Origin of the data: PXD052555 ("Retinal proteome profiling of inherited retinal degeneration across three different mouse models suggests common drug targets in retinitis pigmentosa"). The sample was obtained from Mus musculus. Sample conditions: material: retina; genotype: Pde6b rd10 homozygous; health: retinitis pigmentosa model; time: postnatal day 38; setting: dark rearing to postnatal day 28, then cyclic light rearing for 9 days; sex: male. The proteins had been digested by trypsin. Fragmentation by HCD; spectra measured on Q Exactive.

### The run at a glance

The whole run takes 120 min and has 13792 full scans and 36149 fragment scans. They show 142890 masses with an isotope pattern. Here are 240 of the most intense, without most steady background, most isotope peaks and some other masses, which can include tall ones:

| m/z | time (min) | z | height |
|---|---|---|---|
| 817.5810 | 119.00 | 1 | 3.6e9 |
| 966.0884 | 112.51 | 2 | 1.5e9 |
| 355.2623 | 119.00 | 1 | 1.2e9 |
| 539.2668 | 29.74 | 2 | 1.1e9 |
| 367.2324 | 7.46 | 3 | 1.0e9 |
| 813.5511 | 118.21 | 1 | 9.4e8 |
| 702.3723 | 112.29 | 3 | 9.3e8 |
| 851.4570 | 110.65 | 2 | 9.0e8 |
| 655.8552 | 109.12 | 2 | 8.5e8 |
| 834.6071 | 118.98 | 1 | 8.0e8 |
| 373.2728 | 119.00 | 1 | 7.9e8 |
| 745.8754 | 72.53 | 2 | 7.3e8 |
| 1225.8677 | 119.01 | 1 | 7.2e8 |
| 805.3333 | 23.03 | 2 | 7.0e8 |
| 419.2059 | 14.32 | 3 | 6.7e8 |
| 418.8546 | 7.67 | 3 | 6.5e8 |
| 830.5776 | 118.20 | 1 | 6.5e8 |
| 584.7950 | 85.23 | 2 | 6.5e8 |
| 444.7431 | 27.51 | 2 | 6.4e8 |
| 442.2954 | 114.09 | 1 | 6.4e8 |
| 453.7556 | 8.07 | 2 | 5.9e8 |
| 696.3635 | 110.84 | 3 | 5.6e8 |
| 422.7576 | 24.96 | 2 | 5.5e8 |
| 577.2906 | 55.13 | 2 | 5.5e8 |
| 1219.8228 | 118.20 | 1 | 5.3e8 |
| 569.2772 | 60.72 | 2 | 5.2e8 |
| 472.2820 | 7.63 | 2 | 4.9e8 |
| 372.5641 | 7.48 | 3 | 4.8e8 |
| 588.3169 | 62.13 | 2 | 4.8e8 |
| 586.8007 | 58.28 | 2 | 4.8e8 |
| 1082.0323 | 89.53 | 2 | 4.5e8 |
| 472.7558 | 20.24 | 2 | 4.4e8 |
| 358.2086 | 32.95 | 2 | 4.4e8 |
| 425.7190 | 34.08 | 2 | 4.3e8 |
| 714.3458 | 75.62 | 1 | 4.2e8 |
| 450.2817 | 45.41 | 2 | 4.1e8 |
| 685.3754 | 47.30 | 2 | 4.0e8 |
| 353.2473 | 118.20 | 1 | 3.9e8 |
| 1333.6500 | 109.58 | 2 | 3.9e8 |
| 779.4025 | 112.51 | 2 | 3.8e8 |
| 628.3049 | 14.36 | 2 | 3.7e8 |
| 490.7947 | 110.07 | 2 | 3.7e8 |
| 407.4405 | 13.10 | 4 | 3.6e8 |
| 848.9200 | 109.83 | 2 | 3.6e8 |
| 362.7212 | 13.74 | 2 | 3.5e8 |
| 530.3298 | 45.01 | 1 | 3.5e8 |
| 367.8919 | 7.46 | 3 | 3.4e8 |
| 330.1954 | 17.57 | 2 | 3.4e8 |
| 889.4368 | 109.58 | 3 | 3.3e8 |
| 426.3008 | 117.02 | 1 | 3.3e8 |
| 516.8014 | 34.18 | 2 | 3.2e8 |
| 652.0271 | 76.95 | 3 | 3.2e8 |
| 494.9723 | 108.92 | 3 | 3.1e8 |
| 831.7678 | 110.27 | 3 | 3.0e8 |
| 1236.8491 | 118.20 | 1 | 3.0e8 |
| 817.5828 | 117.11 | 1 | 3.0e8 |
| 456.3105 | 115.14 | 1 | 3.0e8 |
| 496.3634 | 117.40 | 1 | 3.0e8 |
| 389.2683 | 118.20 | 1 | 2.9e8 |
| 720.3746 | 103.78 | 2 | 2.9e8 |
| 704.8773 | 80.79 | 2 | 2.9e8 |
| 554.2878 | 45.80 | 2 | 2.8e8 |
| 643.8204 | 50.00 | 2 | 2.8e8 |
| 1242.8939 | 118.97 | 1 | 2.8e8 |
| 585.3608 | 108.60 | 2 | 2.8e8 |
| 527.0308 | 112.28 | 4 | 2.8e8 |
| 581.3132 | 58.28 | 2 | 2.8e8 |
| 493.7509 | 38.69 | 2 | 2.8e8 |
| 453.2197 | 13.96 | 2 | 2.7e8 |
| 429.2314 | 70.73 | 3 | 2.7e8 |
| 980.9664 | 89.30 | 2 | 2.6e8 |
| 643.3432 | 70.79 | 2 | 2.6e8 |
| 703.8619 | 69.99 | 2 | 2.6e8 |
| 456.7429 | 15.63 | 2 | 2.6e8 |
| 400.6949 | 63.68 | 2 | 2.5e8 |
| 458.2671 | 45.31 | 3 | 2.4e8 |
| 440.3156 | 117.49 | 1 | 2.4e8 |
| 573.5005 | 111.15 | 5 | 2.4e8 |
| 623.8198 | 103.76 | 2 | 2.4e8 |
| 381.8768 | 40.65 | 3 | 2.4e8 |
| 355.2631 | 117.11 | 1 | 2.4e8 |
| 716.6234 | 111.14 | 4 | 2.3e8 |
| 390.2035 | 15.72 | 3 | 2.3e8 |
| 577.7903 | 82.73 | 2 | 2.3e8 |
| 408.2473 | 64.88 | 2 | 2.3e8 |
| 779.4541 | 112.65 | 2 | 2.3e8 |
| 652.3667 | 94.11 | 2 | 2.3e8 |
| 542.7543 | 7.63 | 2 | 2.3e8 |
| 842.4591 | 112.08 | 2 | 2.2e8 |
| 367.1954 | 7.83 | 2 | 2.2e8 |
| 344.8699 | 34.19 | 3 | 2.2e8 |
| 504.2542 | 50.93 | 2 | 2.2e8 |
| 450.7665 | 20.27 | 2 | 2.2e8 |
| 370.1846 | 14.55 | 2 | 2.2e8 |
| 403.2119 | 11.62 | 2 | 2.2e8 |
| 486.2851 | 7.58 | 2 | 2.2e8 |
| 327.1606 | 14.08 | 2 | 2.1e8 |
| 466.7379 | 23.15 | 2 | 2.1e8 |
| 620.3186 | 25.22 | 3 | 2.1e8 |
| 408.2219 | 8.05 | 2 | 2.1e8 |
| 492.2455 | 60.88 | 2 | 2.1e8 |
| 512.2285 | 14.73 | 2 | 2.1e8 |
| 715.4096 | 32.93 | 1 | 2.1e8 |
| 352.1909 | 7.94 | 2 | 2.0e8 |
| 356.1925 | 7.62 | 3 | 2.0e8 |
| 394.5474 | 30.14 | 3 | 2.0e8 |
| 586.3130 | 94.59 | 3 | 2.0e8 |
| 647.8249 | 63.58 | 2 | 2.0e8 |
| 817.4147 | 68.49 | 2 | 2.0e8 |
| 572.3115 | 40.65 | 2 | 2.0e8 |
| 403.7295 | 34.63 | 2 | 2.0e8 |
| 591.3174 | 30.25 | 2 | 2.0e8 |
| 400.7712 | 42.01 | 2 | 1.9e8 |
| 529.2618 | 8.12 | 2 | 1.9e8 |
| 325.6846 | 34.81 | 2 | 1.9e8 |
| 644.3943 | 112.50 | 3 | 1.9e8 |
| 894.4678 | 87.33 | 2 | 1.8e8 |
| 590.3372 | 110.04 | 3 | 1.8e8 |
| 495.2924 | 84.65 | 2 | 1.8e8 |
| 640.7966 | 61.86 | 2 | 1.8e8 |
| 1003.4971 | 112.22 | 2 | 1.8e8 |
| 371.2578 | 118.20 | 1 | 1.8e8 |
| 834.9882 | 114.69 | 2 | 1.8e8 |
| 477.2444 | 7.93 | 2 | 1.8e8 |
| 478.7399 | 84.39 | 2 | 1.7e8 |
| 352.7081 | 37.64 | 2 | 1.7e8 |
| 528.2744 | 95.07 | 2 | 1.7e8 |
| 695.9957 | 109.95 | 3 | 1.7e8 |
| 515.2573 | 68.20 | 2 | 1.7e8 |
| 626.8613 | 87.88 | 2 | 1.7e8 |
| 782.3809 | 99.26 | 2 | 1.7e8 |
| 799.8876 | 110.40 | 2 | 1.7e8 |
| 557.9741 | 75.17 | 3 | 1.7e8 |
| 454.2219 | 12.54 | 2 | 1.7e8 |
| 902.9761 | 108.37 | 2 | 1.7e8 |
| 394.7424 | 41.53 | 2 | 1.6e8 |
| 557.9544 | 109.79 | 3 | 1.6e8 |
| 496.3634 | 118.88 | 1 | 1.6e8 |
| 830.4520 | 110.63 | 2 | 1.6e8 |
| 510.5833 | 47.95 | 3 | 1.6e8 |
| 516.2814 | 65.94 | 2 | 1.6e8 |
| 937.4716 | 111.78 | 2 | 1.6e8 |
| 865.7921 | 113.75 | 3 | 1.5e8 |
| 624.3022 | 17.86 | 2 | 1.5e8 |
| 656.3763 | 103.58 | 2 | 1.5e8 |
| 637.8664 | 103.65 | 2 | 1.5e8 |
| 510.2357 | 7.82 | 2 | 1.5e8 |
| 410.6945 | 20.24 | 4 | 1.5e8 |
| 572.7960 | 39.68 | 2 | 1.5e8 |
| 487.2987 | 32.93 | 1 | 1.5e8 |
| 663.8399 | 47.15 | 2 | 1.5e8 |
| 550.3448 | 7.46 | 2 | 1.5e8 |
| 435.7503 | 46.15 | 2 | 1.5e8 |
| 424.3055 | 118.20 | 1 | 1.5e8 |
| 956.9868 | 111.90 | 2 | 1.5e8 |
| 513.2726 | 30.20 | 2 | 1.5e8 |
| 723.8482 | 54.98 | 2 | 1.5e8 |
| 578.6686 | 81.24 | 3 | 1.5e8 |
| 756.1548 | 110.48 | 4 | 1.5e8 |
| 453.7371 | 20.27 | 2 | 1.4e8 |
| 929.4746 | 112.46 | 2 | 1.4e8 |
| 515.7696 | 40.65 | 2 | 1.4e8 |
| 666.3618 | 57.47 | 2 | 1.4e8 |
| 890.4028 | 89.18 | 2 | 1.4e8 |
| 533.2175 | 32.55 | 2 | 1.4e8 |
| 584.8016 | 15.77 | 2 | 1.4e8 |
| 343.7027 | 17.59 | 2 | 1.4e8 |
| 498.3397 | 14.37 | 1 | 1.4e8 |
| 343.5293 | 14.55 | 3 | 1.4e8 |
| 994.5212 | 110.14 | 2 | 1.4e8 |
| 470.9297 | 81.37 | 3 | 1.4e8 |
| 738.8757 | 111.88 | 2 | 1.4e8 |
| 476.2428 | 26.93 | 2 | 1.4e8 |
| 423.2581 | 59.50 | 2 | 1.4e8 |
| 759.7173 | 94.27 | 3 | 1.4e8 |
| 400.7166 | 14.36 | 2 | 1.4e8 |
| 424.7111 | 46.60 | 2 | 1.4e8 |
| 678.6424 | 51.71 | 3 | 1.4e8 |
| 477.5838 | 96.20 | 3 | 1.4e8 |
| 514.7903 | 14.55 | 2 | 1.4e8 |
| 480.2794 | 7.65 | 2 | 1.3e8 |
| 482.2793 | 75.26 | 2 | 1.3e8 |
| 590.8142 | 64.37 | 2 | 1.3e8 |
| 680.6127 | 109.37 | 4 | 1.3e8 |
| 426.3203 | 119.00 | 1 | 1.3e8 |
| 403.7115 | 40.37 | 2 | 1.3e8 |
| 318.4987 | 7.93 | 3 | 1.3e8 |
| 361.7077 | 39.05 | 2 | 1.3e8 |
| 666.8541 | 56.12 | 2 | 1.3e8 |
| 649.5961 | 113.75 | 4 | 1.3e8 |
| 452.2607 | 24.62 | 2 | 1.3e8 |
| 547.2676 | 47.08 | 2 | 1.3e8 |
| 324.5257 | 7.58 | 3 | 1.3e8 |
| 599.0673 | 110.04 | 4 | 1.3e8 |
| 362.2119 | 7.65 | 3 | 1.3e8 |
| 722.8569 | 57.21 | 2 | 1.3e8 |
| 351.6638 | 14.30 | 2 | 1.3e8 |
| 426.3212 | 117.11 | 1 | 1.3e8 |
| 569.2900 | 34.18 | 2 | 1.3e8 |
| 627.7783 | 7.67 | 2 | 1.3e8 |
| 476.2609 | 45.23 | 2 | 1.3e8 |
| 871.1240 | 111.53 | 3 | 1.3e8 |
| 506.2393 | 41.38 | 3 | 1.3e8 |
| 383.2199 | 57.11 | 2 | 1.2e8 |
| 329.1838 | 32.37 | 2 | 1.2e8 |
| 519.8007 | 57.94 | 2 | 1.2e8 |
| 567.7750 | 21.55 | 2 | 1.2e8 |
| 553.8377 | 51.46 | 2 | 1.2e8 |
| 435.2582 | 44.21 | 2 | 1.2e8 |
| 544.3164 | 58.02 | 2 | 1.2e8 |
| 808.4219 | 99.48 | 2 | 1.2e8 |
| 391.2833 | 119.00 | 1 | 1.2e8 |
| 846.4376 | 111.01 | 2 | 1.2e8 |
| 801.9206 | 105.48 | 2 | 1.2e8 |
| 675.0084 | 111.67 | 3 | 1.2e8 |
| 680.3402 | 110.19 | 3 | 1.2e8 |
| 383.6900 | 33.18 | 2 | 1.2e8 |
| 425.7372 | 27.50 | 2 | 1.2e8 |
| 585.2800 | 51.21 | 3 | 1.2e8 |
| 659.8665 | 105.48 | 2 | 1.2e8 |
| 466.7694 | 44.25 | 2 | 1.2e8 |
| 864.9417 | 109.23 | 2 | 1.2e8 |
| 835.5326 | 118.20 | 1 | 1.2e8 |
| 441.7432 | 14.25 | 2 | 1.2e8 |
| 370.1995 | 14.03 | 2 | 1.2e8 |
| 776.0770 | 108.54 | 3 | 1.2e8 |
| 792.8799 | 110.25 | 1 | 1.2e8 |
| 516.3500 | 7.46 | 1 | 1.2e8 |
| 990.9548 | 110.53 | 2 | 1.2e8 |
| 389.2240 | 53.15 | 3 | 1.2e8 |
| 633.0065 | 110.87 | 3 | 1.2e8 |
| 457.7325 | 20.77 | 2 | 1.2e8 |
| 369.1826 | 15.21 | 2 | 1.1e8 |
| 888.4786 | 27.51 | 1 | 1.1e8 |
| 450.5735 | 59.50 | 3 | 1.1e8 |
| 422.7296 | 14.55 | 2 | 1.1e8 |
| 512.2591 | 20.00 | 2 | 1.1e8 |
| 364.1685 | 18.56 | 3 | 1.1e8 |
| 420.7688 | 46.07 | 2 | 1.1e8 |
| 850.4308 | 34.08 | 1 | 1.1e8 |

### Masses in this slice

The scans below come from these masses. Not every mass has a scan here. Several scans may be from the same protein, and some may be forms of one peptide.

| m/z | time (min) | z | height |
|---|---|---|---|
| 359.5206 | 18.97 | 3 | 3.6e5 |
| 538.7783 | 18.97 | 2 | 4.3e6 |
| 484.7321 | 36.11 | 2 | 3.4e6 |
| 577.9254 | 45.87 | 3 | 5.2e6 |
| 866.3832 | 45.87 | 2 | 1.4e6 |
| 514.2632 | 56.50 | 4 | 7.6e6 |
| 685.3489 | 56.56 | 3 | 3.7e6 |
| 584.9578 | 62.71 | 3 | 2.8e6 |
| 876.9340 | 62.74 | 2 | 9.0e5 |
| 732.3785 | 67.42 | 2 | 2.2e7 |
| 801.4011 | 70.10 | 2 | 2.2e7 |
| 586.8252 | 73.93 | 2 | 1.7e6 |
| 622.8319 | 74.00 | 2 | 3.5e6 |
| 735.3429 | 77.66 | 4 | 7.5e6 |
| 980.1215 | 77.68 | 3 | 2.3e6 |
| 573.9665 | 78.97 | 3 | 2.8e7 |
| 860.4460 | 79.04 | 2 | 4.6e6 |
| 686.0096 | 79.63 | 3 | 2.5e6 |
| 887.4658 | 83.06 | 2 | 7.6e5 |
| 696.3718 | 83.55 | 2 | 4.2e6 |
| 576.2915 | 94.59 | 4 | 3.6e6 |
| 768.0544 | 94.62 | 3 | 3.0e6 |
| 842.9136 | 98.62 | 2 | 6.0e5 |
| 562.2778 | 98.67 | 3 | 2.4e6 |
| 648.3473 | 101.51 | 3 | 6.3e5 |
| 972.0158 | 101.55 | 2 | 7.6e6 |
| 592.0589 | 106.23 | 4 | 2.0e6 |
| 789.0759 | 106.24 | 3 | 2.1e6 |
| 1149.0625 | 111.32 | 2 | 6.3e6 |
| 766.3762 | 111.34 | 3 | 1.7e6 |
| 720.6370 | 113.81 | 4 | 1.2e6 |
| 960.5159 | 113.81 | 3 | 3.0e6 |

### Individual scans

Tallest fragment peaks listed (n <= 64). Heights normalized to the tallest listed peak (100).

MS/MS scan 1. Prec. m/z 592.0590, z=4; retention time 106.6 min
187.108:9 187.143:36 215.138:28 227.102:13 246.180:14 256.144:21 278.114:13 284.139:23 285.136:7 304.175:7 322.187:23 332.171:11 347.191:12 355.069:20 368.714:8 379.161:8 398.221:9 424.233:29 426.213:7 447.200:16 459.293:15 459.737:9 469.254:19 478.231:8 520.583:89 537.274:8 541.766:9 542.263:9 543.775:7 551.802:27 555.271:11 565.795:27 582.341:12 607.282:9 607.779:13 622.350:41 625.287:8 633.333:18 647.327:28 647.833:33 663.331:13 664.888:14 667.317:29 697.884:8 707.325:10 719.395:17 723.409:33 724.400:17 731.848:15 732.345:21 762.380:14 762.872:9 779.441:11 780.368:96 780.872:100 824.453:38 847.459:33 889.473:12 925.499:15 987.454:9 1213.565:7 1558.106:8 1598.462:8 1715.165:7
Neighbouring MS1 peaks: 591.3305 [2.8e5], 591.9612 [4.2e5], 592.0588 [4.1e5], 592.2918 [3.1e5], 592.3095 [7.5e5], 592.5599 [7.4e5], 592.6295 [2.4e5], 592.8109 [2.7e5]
Ranked matches:
1. AIHFIHQPWYFTTTYNVVK	0.99
Peak labels: 246.180 y2 | 304.175 b3-H2O | 322.187 b3 | 379.161 internal TYN | 398.221 internal IHF | 424.233 b7²⁺ | 447.200 internal PWY | 459.293 y4 | 469.254 b4 | 478.231 internal TYNV | 565.795 b9²⁺ | 582.341 b5 | 622.350 y5 | 647.327 b10²⁺ | 647.833 b10²⁺ 13C | 719.395 b6 | 723.409 y6 | 762.380 b12-H2O²⁺ | 762.872 b12-NH3²⁺ | 824.453 y7 | 847.459 b7 | 925.499 y8

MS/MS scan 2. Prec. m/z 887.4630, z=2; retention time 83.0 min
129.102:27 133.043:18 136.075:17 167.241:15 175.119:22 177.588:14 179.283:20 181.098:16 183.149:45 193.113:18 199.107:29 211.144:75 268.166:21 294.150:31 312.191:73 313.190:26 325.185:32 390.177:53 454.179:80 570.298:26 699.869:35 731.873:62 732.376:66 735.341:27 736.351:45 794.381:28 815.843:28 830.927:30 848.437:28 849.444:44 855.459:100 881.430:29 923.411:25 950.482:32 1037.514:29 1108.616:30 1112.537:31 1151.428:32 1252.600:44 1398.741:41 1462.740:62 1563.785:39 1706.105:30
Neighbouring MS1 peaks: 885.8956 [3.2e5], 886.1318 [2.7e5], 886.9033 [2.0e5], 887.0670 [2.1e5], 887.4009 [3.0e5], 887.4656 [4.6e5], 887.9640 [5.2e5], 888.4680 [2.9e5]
Ranked matches:
1. IPTPLNTSGVQVIC(cam)M(ox)K	0.99
Peak labels: 129.102 y1-H2O | 133.043 imm C(cam) | 181.098 internal PT-H2O | 183.149 a2 | 199.107 internal PT | 211.144 b2 | 294.150 y2 | 312.191 b3 | 325.185 internal PLN | 454.179 y3 | 699.869 y13-CH4SO²⁺ | 731.873 y13²⁺ | 732.376 y13²⁺ 13C | 794.381 y6 | 830.927 y15²⁺ | 950.482 y8 | 1037.514 y9 | 1252.600 y11 | 1398.741 y13-CH4SO | 1462.740 y13 | 1563.785 y14

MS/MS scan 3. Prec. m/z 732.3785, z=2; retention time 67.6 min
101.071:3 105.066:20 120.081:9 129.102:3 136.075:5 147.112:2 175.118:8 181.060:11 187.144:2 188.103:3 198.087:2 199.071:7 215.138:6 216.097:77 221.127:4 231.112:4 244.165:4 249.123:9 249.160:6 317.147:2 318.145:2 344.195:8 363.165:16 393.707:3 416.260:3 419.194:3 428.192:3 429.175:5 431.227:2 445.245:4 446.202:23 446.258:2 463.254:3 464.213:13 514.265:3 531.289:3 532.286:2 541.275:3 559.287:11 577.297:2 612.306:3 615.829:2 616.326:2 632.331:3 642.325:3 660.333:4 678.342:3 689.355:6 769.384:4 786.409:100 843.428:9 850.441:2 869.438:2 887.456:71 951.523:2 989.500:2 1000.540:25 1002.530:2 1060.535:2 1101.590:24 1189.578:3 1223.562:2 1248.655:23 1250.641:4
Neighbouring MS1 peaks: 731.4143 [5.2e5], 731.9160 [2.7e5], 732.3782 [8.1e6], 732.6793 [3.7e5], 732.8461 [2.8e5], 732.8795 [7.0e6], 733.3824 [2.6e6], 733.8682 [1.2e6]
Ranked matches:
1. SQFTITPGSEQIR	0.99
Peak labels: 101.071 imm Q | 120.081 imm F | 175.118 y1 | 187.144 internal TI-CO | 188.103 a2 | 198.087 b2-H2O | 199.071 b2-NH3 | 215.138 internal TI | 216.097 b2 | 221.127 internal FT-CO | 231.112 internal FT-H2O | 249.123 internal FT | 363.165 b3 | 393.707 y7²⁺ | 416.260 y3 | 446.202 b4-H2O | 463.254 internal FTIT | 464.213 b4 | 559.287 b5-H2O | 577.297 b5 | 615.829 y11-H2O²⁺ | 616.326 y11-H2O²⁺ 13C | 632.331 y5 | 660.333 b6-H2O | 678.342 b6 | 689.355 y6 | 769.384 y7-NH3 | 786.409 y7 | 869.438 y8-H2O | 887.456 y8 | 1000.540 y9 | 1101.590 y10 | 1248.655 y11

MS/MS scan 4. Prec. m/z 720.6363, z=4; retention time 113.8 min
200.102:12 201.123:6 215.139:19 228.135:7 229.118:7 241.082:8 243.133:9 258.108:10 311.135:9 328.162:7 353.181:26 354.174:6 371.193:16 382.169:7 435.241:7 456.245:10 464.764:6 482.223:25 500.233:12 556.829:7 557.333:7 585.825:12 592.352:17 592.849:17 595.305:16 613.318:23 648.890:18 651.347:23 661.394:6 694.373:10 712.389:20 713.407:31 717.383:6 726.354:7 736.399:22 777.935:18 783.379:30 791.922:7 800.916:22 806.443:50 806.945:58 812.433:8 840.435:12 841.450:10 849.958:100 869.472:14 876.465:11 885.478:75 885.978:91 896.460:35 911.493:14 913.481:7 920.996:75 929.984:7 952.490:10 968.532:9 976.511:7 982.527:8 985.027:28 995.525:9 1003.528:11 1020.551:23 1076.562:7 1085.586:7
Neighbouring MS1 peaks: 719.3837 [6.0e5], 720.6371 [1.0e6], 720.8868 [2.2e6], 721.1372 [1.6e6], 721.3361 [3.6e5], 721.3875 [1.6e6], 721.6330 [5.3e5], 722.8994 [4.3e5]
Ranked matches:
1. ELQELVQAQAASGEELALAVAERVQAR	0.99
Peak labels: 200.102 internal QA | 215.139 a2 | 228.135 internal VQ | 243.133 b2 | 258.108 internal QE | 328.162 internal QAQ | 353.181 b3-H2O | 371.193 b3 | 464.764 y8²⁺ | 482.223 b4-H2O | 500.233 b4 | 556.829 y10²⁺ | 557.333 y10²⁺ 13C | 592.352 y11²⁺ | 592.849 y11²⁺ 13C | 595.305 b5-H2O | 613.318 b5 | 648.890 y12²⁺ | 694.373 b6-H2O | 712.389 b6 | 713.407 y13²⁺ | 777.935 y14²⁺ | 806.443 y15²⁺ | 806.945 y15²⁺ 13C | 812.433 y7-NH3 | 840.435 b7 | 841.450 y16-NH3²⁺ | 849.958 y16²⁺ | 876.465 y17-H2O²⁺ | 885.478 y17²⁺ | 885.978 y17²⁺ 13C | 911.493 b8 | 920.996 y18²⁺ | 976.511 y19-NH3²⁺ | 982.527 y9-NH3 | 985.027 y19²⁺ | 1020.551 y20²⁺

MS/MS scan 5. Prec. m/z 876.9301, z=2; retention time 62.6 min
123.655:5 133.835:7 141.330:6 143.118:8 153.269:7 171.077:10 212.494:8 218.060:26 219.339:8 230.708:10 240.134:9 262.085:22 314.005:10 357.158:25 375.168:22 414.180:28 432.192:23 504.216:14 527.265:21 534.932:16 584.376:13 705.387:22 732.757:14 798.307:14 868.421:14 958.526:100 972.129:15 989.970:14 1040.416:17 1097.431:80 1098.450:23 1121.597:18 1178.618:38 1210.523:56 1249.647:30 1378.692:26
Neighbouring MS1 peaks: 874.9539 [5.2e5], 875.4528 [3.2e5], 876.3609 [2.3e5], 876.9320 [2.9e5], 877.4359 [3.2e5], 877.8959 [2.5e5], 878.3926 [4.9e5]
Ranked matches:
1. C(cam)TIEAGYPGVLSSRDK	0.90
Peak labels: 262.085 b2 | 357.158 b3-H2O | 375.168 b3 | 504.216 b4 | 705.387 y6 | 868.421 parent-NH3²⁺ | 958.526 y9 | 1121.597 y10 | 1178.618 y11 | 1249.647 y12 | 1378.692 y13

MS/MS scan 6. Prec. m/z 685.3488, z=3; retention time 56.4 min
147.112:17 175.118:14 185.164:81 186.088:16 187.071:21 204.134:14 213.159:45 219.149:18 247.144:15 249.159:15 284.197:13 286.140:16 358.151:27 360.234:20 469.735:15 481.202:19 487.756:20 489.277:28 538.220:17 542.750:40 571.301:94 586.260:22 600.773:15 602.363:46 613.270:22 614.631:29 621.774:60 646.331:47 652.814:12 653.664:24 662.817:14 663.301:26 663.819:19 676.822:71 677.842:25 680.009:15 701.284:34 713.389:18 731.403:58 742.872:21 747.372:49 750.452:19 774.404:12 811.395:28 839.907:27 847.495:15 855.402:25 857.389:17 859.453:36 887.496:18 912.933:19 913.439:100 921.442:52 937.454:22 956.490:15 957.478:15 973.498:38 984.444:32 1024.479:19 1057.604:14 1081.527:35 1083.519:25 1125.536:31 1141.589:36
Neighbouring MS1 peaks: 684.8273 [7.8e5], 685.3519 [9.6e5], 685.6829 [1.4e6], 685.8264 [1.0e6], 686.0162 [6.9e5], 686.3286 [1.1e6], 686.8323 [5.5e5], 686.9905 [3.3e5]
Ranked matches:
1. IVYGHLDDPANQEIERGK	0.99
Peak labels: 147.112 y1 | 185.164 a2 | 186.088 internal AN | 204.134 y2 | 213.159 b2 | 358.151 internal YGH | 360.234 y3 | 481.202 internal HLDD | 489.277 y4 | 571.301 y10²⁺ | 602.363 y5 | 614.631 y16³⁺ | 713.389 y6-H2O | 731.403 y6 | 742.872 y13²⁺ | 811.395 y14²⁺ | 839.907 y15²⁺ | 859.453 y7 | 912.933 y16-NH3²⁺ | 913.439 b8 | 921.442 y16²⁺ | 956.490 y8-NH3 | 973.498 y8 | 1081.527 b10 | 1141.589 y10

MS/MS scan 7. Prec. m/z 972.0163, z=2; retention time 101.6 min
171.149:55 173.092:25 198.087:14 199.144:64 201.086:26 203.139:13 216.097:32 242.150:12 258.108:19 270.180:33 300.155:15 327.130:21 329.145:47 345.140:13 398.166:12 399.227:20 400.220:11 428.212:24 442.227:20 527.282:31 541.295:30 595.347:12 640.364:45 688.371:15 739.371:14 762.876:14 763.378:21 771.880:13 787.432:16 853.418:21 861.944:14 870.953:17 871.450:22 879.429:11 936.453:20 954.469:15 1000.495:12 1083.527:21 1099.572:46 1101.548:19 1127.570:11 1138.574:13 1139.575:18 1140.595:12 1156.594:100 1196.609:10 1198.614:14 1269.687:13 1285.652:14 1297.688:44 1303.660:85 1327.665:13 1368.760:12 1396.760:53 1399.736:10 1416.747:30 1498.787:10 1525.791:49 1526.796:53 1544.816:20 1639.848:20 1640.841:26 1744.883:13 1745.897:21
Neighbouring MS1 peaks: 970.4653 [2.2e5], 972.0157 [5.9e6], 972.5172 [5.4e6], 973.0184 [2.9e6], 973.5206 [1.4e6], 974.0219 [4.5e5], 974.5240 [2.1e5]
Ranked matches:
1. VVAEQLFGPRAEVENTAL	0.99
Peak labels: 171.149 a2 | 173.092 internal TA | 198.087 internal NT-H2O | 199.144 b2 | 201.086 internal AE | 203.139 y2 | 216.097 internal NT | 242.150 internal QL | 258.108 internal EQ | 270.180 b3 | 300.155 internal VAE | 327.130 internal ENT-H2O | 329.145 internal AEQ | 345.140 internal ENT | 399.227 b4 | 400.220 y4-H2O | 428.212 internal VAEQ | 442.227 internal AEQL | 527.282 b5 | 640.364 b6 | 787.432 b7 | 861.944 b16-H2O²⁺ | 870.953 b16²⁺ | 871.450 b16²⁺ 13C | 1099.572 y10 | 1138.574 y11-H2O | 1139.575 y11-NH3 | 1156.594 y11 | 1269.687 a12 | 1285.652 y12-H2O | 1297.688 b12 | 1303.660 y12 | 1368.760 a13 | 1396.760 b13 | 1416.747 y13 | 1525.791 b14 | 1526.796 y14-H2O | 1544.816 y14 | 1639.848 b15 | 1640.841 b15 13C | 1744.883 y16 | 1745.897 y16 13C

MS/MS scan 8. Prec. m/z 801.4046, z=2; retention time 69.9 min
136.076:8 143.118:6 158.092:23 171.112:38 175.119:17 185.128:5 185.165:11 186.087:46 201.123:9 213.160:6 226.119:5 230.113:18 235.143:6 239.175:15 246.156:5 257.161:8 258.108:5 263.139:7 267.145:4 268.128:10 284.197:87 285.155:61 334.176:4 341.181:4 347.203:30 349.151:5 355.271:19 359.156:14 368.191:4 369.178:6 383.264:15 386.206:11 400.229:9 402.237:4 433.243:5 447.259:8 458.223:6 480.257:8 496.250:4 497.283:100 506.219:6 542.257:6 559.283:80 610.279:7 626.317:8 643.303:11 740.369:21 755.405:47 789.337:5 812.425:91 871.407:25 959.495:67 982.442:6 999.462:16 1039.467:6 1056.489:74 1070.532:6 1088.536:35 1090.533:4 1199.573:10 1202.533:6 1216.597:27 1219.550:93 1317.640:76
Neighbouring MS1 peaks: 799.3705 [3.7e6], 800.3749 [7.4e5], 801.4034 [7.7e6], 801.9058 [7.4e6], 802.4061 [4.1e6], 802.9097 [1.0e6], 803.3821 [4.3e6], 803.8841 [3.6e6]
Ranked matches:
1. NAVTQEFGPVPDTAR	0.90
Peak labels: 158.092 a2 | 175.119 y1 | 186.087 b2 | 201.123 internal VT | 230.113 internal TQ | 246.156 y2 | 257.161 a3 | 258.108 internal QE | 267.145 b3-H2O | 268.128 b3-NH3 | 285.155 b3 | 347.203 y3 | 359.156 internal TQE | 368.191 b4-H2O | 369.178 b4-NH3 | 386.206 b4 | 458.223 internal VTQE | 496.250 b5-H2O | 542.257 y5-NH3 | 559.283 y5 | 643.303 b6 | 755.405 y7 | 812.425 y8 | 959.495 y9 | 1070.532 y10-H2O | 1088.536 y10 | 1199.573 y11-NH3 | 1216.597 y11 | 1317.640 y12
Probably co-isolated: VALVYGQMNEPPGAR (2+, m/z 801.41): 171.112 b2 | 284.197 b3 | 383.264 b4 | 400.229 y4 | 497.283 y5 | 740.369 y7 | 871.407 y8 | 999.462 y9 | 1056.489 y10 | 1219.550 y11

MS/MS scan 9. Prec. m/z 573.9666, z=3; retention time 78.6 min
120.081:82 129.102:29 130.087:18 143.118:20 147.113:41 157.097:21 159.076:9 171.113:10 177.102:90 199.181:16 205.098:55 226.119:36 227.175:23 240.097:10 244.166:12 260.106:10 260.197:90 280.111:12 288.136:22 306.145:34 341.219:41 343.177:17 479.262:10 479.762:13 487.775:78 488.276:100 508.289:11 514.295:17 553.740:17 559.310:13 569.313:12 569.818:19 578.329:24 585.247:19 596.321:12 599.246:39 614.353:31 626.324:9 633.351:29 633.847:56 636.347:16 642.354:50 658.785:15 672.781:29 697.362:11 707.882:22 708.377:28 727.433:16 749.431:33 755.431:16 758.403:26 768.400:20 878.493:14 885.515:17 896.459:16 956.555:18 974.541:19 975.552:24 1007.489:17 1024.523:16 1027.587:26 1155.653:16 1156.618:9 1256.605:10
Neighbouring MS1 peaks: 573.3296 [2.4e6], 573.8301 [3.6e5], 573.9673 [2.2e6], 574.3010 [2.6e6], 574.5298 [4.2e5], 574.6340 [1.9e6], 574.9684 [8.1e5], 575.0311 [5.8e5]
Ranked matches:
1. GFTMQQAAGLRPSDLK	0.99
Peak labels: 120.081 imm F | 129.102 y1-H2O | 130.087 y1-NH3 | 147.113 y1 | 177.102 a2 | 205.098 b2 | 260.106 internal MQ | 260.197 y2 | 288.136 b3-H2O | 306.145 b3 | 514.295 y10²⁺ | 559.310 y5 | 569.818 y11-NH3²⁺ | 578.329 y11²⁺ | 633.351 y12-H2O²⁺ | 633.847 y12-NH3²⁺ | 642.354 y12²⁺ | 707.882 y13²⁺ | 708.377 y13²⁺ 13C | 758.403 y14²⁺ | 885.515 y8 | 956.555 y9 | 1027.587 y10 | 1155.653 y11
Probably co-isolated: AVPQLQGYLR (2+, m/z 572.83): 171.113 b2 | 508.289 y4 | 636.347 y5 | 749.431 y6 | 974.541 y8

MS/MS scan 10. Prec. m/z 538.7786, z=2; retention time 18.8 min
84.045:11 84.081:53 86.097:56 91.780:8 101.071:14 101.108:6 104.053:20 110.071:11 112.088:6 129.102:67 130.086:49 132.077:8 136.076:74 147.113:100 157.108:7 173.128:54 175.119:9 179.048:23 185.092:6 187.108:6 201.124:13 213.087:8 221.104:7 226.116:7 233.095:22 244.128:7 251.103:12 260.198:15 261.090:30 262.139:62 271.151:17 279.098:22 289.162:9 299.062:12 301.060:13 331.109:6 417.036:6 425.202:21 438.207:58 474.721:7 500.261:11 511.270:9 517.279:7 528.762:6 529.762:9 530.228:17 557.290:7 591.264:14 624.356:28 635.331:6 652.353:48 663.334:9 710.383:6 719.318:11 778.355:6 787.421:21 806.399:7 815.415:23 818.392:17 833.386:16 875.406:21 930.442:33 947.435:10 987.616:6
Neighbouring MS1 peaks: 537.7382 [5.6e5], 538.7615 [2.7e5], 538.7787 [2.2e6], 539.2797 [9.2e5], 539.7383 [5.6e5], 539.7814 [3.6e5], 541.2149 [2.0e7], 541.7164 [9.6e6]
Ranked matches:
1. RNPGNLYDK	0.99
Peak labels: 84.081 imm K-NH3 | 86.097 imm L/I | 101.108 imm K | 112.088 imm R-NH3 | 129.102 y1-H2O | 130.086 y1-NH3 | 136.076 imm Y | 147.113 y1 | 244.128 y2-H2O | 262.139 y2 | 271.151 b2 | 425.202 y3 | 624.356 a6 | 635.331 b6-NH3 | 652.353 b6 | 787.421 a7 | 806.399 y7 | 815.415 b7 | 930.442 b8

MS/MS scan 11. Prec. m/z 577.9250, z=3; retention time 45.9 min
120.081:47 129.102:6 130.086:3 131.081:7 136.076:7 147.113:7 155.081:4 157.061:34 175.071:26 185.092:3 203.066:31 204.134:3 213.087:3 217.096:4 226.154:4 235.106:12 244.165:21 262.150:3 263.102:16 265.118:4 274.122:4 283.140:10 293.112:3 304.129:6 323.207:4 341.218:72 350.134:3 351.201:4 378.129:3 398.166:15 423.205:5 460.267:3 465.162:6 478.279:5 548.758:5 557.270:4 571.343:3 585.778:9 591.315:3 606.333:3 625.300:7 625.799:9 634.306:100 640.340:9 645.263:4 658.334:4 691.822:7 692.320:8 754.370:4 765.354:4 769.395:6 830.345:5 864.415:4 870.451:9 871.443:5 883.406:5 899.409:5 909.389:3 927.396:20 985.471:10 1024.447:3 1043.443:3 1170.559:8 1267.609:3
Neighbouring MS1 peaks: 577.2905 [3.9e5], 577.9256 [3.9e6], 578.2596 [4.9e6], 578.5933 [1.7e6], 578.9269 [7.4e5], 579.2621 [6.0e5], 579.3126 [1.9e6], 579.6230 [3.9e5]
Ranked matches:
1. SDFDPGQDTYQHPPK	0.99
Peak labels: 120.081 imm F | 129.102 y1-H2O | 130.086 y1-NH3 | 136.076 imm Y | 147.113 y1 | 155.081 internal PG | 175.071 a2 | 185.092 internal DP-CO | 203.066 b2 | 213.087 internal DP | 226.154 y2-H2O | 235.106 internal DF-CO | 244.165 y2 | 263.102 internal DF | 265.118 internal TY | 283.140 internal PGQ | 323.207 y3-H2O | 341.218 y3 | 350.134 b3 | 378.129 internal DFD | 398.166 internal DPGQ | 460.267 y4-H2O | 465.162 b4 | 478.279 y4 | 548.758 y9-NH3²⁺ | 557.270 y9²⁺ | 585.778 y10²⁺ | 606.333 y5 | 625.300 y11-H2O²⁺ | 625.799 y11-NH3²⁺ | 634.306 y11²⁺ | 691.822 y12²⁺ | 692.320 y12²⁺ 13C | 765.354 y13²⁺ | 769.395 y6 | 870.451 y7 | 985.471 y8 | 1170.559 y10 | 1267.609 y11

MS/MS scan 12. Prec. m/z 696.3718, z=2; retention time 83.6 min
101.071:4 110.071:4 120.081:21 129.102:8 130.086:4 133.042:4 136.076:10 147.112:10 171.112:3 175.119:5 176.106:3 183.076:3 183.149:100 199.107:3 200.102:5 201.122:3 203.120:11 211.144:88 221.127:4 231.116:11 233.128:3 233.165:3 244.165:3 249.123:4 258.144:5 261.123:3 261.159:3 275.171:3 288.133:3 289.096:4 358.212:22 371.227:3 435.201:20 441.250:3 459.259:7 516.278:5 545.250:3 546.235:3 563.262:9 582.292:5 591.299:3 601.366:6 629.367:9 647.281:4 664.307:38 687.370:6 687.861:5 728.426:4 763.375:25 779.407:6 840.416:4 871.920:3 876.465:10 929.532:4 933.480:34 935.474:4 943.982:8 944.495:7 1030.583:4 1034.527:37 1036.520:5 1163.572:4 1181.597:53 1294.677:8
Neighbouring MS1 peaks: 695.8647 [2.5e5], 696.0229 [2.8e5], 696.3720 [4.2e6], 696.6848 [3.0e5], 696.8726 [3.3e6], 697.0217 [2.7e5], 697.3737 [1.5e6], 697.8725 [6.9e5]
Ranked matches:
1. PLFTGLVTQC(cam)QK	0.99
Peak labels: 101.071 imm Q | 120.081 imm F | 129.102 y1-H2O | 130.086 y1-NH3 | 133.042 imm C(cam) | 147.112 y1 | 171.112 internal GL | 183.149 a2 | 201.122 internal VT | 211.144 b2 | 221.127 internal FT-CO | 233.165 internal LF-CO | 249.123 internal FT | 258.144 y2-NH3 | 261.159 internal LF | 275.171 y2 | 289.096 internal QC(cam) | 358.212 b3 | 371.227 internal TGLV | 435.201 y3 | 441.250 b4-H2O | 459.259 b4 | 516.278 b5 | 545.250 y4-H2O | 546.235 y4-NH3 | 563.262 y4 | 582.292 y10-H2O²⁺ | 591.299 y10²⁺ | 601.366 a6 | 629.367 b6 | 647.281 y5-NH3 | 664.307 y5 | 687.370 parent-H2O²⁺ | 687.861 parent-NH3²⁺ | 728.426 b7 | 763.375 y6 | 876.465 y7 | 933.480 y8 | 1034.527 y9 | 1181.597 y10 | 1294.677 y11

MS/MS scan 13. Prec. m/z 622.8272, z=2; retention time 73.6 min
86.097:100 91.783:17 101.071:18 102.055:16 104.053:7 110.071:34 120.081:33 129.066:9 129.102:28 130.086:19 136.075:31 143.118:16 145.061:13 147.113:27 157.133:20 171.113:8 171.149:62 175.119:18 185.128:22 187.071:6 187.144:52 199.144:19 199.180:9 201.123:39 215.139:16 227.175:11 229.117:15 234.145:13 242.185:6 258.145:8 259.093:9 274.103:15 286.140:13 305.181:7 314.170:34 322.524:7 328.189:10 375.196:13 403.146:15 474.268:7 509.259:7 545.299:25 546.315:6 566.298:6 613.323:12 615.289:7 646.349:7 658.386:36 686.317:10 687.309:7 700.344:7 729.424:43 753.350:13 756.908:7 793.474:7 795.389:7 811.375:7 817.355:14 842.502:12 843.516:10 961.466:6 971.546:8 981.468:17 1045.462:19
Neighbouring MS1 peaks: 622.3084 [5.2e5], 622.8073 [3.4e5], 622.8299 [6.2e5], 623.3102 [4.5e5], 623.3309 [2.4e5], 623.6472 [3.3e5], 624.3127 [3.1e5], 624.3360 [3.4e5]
Ranked matches:
1. SGEELALAVAER	0.99
Peak labels: 86.097 imm L/I | 102.055 imm E | 145.061 b2 | 175.119 y1 | 274.103 b3 | 314.170 internal ELA | 375.196 y3 | 403.146 b4 | 474.268 y4 | 545.299 y5 | 658.386 y6 | 700.344 b7 | 729.424 y7 | 842.502 y8 | 971.546 y9

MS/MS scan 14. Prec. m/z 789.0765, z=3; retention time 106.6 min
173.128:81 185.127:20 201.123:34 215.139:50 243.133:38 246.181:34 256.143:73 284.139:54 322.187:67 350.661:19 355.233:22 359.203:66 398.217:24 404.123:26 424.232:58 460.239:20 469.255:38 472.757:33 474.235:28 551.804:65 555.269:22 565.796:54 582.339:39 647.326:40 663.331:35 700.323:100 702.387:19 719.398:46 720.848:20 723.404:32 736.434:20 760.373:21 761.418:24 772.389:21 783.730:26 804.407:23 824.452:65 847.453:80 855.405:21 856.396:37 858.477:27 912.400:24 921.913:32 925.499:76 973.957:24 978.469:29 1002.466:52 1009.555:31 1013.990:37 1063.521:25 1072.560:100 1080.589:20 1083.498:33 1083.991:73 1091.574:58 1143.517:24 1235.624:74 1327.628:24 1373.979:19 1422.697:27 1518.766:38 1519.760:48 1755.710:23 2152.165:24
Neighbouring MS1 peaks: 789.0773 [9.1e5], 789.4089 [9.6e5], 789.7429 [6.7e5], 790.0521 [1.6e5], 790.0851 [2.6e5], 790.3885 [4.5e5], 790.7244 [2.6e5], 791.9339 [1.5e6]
The same neutral mass as scan 1, at another charge and at about the same time. Recurring here: scan 1's b7, b7²⁺, b9²⁺, b10²⁺, y2, y6, y7 and y8.
Ranked matches:
1. AIHFIHQPWYFTTTYNVVK	0.99
Peak labels: 173.128 y3²⁺ | 185.127 b2 | 246.181 y2 | 256.143 internal PW-CO | 284.139 internal PW | 322.187 b3 | 398.217 internal IHF | 424.232 b7²⁺ | 469.255 b4 | 472.757 b8²⁺ | 565.796 b9²⁺ | 582.339 b5 | 647.326 b10²⁺ | 719.398 b6 | 723.404 y6 | 824.452 y7 | 847.453 b7 | 925.499 y8 | 1002.466 b16-NH3²⁺ | 1013.990 y16-NH3²⁺ | 1072.560 y9 | 1235.624 y10 | 1422.697 b11-H2O | 1518.766 y12 | 1519.760 y12 13C

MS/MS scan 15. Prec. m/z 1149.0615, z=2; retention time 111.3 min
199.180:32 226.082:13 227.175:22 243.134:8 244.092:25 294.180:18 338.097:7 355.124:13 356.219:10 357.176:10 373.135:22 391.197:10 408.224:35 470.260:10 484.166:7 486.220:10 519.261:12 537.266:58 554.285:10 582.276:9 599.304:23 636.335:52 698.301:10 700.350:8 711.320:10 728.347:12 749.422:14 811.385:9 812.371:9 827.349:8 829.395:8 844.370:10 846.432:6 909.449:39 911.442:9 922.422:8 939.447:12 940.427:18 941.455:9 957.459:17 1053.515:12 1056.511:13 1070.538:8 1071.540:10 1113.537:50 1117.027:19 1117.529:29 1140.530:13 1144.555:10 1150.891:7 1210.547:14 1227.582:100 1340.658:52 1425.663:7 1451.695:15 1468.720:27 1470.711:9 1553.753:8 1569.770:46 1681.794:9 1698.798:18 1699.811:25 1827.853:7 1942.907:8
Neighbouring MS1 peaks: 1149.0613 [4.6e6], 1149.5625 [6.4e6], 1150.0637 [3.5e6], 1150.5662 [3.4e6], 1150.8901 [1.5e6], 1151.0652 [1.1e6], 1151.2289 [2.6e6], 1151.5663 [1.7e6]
Ranked matches:
1. LLENEETQINGFC(cam)IVENFK	0.99
Peak labels: 199.180 a2 | 226.082 internal EN-H2O | 227.175 b2 | 243.134 internal LE | 244.092 internal EN | 294.180 y2 | 355.124 internal ENE-H2O | 356.219 b3 | 357.176 internal LEN | 373.135 internal ENE | 391.197 y3-NH3 | 408.224 y3 | 470.260 b4 | 486.220 internal LENE | 519.261 y4-H2O | 537.266 y4 | 582.276 b5-NH3 | 599.304 b5 | 636.335 y5 | 700.350 a6 | 711.320 b6-NH3 | 728.347 b6 | 749.422 y6 | 811.385 b7-H2O | 812.371 b7-NH3 | 829.395 b7 | 909.449 y7 | 939.447 b8-H2O | 940.427 b8-NH3 | 957.459 b8 | 1053.515 b9-NH3 | 1056.511 y8 | 1070.538 b9 | 1113.537 y9 | 1210.547 y10-NH3 | 1227.582 y10 | 1340.658 y11 | 1451.695 y12-NH3 | 1468.720 y12 | 1569.770 y13 | 1681.794 y14-NH3 | 1698.798 y14 | 1699.811 y14 13C | 1827.853 y15

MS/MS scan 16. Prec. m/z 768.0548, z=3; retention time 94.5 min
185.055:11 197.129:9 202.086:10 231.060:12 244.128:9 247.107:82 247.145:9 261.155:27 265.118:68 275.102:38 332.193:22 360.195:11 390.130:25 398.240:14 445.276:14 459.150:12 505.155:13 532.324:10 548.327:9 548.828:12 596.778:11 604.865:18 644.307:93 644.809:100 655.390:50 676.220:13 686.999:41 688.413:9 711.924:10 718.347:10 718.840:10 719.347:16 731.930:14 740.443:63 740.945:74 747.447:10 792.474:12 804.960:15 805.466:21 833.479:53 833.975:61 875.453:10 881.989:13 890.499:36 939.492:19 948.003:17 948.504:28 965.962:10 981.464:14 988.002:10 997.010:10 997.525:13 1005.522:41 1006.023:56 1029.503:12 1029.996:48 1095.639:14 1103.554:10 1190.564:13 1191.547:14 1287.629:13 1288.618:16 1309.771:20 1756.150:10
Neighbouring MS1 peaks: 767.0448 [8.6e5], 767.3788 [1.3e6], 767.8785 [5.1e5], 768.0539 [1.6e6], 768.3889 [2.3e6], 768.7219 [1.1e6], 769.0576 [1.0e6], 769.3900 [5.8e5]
Ranked matches:
1. EYDDNGEGITIFRPLHLANK	0.99
Peak labels: 231.060 internal DD | 244.128 y2-NH3 | 261.155 y2 | 265.118 a2 | 275.102 b2-H2O | 332.193 y3 | 390.130 b3-H2O | 445.276 y4 | 505.155 b4-H2O | 532.324 internal PLHLA | 548.327 y9²⁺ | 548.828 y9²⁺ 13C | 604.865 y10²⁺ | 655.390 y11²⁺ | 676.220 b6-H2O | 711.924 y12²⁺ | 731.930 y13-NH3²⁺ | 740.443 y13²⁺ | 740.945 y13²⁺ 13C | 792.474 y7 | 804.960 y14²⁺ | 805.466 y14²⁺ 13C | 833.479 y15²⁺ | 833.975 y15²⁺ 13C | 881.989 y16-NH3²⁺ | 890.499 y16²⁺ | 939.492 y17-NH3²⁺ | 948.003 y17²⁺ | 948.504 y17²⁺ 13C | 997.010 y18-NH3²⁺ | 1005.522 y18²⁺ | 1006.023 y18²⁺ 13C | 1095.639 y9 | 1309.771 y11

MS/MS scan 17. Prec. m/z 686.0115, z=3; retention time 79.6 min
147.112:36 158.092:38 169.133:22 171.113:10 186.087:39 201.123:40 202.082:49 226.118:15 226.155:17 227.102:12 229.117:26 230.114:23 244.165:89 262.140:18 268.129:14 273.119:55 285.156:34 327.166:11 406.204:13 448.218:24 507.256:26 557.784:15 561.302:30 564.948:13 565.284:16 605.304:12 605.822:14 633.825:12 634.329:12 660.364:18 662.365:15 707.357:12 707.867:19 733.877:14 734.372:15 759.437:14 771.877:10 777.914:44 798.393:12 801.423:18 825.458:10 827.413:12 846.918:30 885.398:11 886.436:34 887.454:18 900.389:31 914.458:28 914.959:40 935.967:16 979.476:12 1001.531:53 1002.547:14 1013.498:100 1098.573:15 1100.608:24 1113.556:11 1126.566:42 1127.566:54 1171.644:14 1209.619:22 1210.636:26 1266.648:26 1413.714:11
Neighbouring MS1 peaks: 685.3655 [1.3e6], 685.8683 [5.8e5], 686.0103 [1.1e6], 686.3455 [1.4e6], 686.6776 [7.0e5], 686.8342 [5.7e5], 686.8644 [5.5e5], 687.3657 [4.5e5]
Against scan 8, this peptide measures about 454.22 Da heavier. The peaks in common include scan 8's b2 and b3. Moved by the same mass: that scan's y3 to 801.423 (y6 here), y5 to 1013.498 (y8 here), y7 to 1209.619 (y10 here), y8 to 1266.648 (y11 here), y9 to 1413.714 (y12 here).
Ranked matches:
1. NAVTQEFGPVPDTARYYK	0.99
Peak labels: 147.112 y1 | 158.092 a2 | 186.087 b2 | 268.129 b3-NH3 | 285.156 b3 | 507.256 y8²⁺ | 633.825 y11²⁺ | 634.329 y11²⁺ 13C | 707.357 y12²⁺ | 771.877 y13²⁺ | 801.423 y6 | 886.436 y15²⁺ | 935.967 y16²⁺ | 1013.498 y8 | 1209.619 y10 | 1266.648 y11 | 1413.714 y12
Probably co-isolated: SNAVNQVVLWDK (2+, m/z 686.86): 202.082 b2 | 262.140 y2 | 273.119 b3 | 448.218 y3 | 561.302 y4 | 759.437 y6 | 1100.608 y9 | 1171.644 y10

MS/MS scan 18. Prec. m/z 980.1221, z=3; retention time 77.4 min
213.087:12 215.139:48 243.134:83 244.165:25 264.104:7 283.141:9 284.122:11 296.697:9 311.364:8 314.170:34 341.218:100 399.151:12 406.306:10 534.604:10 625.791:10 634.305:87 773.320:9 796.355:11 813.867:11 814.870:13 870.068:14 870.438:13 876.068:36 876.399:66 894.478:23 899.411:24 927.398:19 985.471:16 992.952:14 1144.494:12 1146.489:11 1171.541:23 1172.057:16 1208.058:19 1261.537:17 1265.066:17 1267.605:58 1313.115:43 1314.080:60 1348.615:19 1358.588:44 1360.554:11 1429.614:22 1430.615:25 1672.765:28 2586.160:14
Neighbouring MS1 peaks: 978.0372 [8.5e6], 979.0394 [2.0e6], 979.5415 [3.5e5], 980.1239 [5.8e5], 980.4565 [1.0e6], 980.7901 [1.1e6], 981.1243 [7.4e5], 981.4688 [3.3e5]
Relative to scan 11, this peptide measures about 1206.59 Da heavier. Recurring here: scan 11's y2, y3, y7, y8, y11 and y11²⁺.
Ranked matches:
1. LEAPDADELPRSDFDPGQDTYQHPPK	0.90
Peak labels: 213.087 internal PD | 215.139 a2 | 243.134 b2 | 244.165 y2 | 283.141 internal PGQ | 284.122 internal APD | 314.170 b3 | 341.218 y3 | 399.151 internal PDAD | 625.791 y11-NH3²⁺ | 634.305 y11²⁺ | 813.867 y14-H2O²⁺ | 870.438 y7 | 899.411 y24³⁺ | 985.471 y8 | 992.952 y17²⁺ | 1171.541 y20²⁺ | 1267.605 y11 | 1348.615 y24²⁺

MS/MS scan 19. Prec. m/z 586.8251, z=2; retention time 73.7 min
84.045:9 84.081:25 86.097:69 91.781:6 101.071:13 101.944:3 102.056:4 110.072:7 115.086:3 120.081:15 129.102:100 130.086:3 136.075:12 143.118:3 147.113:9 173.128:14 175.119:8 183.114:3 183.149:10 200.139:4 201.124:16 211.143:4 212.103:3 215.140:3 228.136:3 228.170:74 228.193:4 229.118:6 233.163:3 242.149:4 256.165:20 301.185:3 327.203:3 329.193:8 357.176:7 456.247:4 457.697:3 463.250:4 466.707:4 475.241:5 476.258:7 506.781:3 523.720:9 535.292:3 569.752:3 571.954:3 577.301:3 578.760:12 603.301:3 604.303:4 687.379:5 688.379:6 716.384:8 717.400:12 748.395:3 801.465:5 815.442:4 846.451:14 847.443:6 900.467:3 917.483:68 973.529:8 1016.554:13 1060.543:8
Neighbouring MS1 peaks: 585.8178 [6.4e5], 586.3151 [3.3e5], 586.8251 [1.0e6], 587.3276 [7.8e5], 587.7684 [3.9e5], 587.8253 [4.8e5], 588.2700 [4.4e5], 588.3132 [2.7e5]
Ranked matches:
1. (cam)-VVAEQLFGPR	0.80
Peak labels: 84.045 imm E-H2O | 86.097 imm L/I | 101.071 imm Q | 102.056 imm E | 120.081 imm F | 129.102 a1 | 175.119 y1 | 228.170 a2 | 242.149 internal QL | 256.165 b2 | 327.203 b3 | 329.193 y3 | 456.247 b4 | 476.258 y4 | 717.400 y6 | 846.451 y7 | 900.467 y8-NH3 | 917.483 y8 | 1016.554 y9

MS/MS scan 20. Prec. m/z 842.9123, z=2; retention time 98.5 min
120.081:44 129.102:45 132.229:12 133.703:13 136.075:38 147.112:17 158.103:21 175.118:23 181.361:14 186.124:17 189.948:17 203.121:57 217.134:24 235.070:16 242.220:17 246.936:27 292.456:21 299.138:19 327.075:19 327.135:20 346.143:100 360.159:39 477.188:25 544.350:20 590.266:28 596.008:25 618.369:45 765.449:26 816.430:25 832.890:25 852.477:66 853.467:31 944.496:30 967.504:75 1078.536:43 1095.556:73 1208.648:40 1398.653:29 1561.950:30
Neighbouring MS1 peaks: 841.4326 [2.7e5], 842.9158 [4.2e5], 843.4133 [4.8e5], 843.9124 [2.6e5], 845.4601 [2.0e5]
Ranked matches:
1. MVDMLQDSFPARFK	0.99
Peak labels: 120.081 imm F | 129.102 y1-H2O | 147.112 y1 | 203.121 a2 | 346.143 b3 | 360.159 internal DML | 477.188 b4 | 590.266 b5 | 618.369 y5 | 765.449 y6 | 852.477 y7 | 967.504 y8 | 1078.536 y9-NH3 | 1095.556 y9 | 1208.648 y10

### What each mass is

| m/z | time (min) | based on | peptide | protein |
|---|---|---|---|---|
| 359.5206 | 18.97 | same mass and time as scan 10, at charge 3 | RNPGNLYDK | Stt3b |
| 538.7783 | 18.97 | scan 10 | RNPGNLYDK | Stt3b |
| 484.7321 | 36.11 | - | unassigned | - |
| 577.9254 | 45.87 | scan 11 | SDFDPGQDTYQHPPK | Aco2 |
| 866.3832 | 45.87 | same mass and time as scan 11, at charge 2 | SDFDPGQDTYQHPPK | Aco2 |
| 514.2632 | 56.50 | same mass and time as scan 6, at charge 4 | IVYGHLDDPANQEIERGK | Aco2 |
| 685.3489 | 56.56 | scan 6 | IVYGHLDDPANQEIERGK | Aco2 |
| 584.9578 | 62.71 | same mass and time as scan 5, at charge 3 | C(cam)TIEAGYPGVLSSRDK | Rlbp1 |
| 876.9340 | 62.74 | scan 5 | C(cam)TIEAGYPGVLSSRDK | Rlbp1 |
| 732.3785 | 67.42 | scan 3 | SQFTITPGSEQIR | Aco2 |
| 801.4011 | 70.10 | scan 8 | NAVTQEFGPVPDTAR | Aco2 |
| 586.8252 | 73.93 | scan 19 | (cam)-VVAEQLFGPR (uncertain) | Rlbp1, if the peptide is right |
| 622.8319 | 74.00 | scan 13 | SGEELALAVAER | Rlbp1 |
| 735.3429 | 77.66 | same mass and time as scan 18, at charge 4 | LEAPDADELPRSDFDPGQDTYQHPPK | Aco2 |
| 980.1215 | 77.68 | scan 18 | LEAPDADELPRSDFDPGQDTYQHPPK | Aco2 |
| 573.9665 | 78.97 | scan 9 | GFTMQQAAGLRPSDLK | Rlbp1 |
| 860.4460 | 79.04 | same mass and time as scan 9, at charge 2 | GFTMQQAAGLRPSDLK | Rlbp1 |
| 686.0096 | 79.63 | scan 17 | NAVTQEFGPVPDTARYYK | Aco2 |
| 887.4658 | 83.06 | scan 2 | IPTPLNTSGVQVIC(cam)M(ox)K | Ap2m1 |
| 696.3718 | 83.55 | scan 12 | PLFTGLVTQC(cam)QK | Naxe |
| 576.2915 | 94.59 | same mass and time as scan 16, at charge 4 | EYDDNGEGITIFRPLHLANK | Pdia3 |
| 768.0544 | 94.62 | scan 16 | EYDDNGEGITIFRPLHLANK | Pdia3 |
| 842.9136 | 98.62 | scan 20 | MVDMLQDSFPARFK | Rlbp1 |
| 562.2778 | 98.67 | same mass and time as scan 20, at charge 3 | MVDMLQDSFPARFK | Rlbp1 |
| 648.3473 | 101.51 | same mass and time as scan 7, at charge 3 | VVAEQLFGPRAEVENTAL | Rlbp1 |
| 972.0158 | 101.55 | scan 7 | VVAEQLFGPRAEVENTAL | Rlbp1 |
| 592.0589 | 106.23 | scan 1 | AIHFIHQPWYFTTTYNVVK | Rlbp1 |
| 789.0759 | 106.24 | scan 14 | AIHFIHQPWYFTTTYNVVK | Rlbp1 |
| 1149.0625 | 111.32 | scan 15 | LLENEETQINGFC(cam)IVENFK | Rlbp1 |
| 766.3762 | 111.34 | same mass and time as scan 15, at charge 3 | LLENEETQINGFC(cam)IVENFK | Rlbp1 |
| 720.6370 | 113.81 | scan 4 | ELQELVQAQAASGEELALAVAERVQAR | Rlbp1 |
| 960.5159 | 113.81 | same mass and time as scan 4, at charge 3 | ELQELVQAQAASGEELALAVAERVQAR | Rlbp1 |

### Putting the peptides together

- Scans 1, 4, 5, 7, 9, 13, 14, 15 and 20: 8 peptides of Retinaldehyde-binding protein 1 (Rlbp1, Q9Z275). These scans cover residues 65-91, 138-153, 187-221, 223-255 and 300-317 of its 317 residues. Scan 19 may belong here too.
- Scans 3, 6, 8, 11, 17 and 18: 6 peptides of Aconitate hydratase, mitochondrial (Aco2, Q99KI0). These scans cover residues 69-86, 412-424, 524-549 and 634-651 of its 780 residues.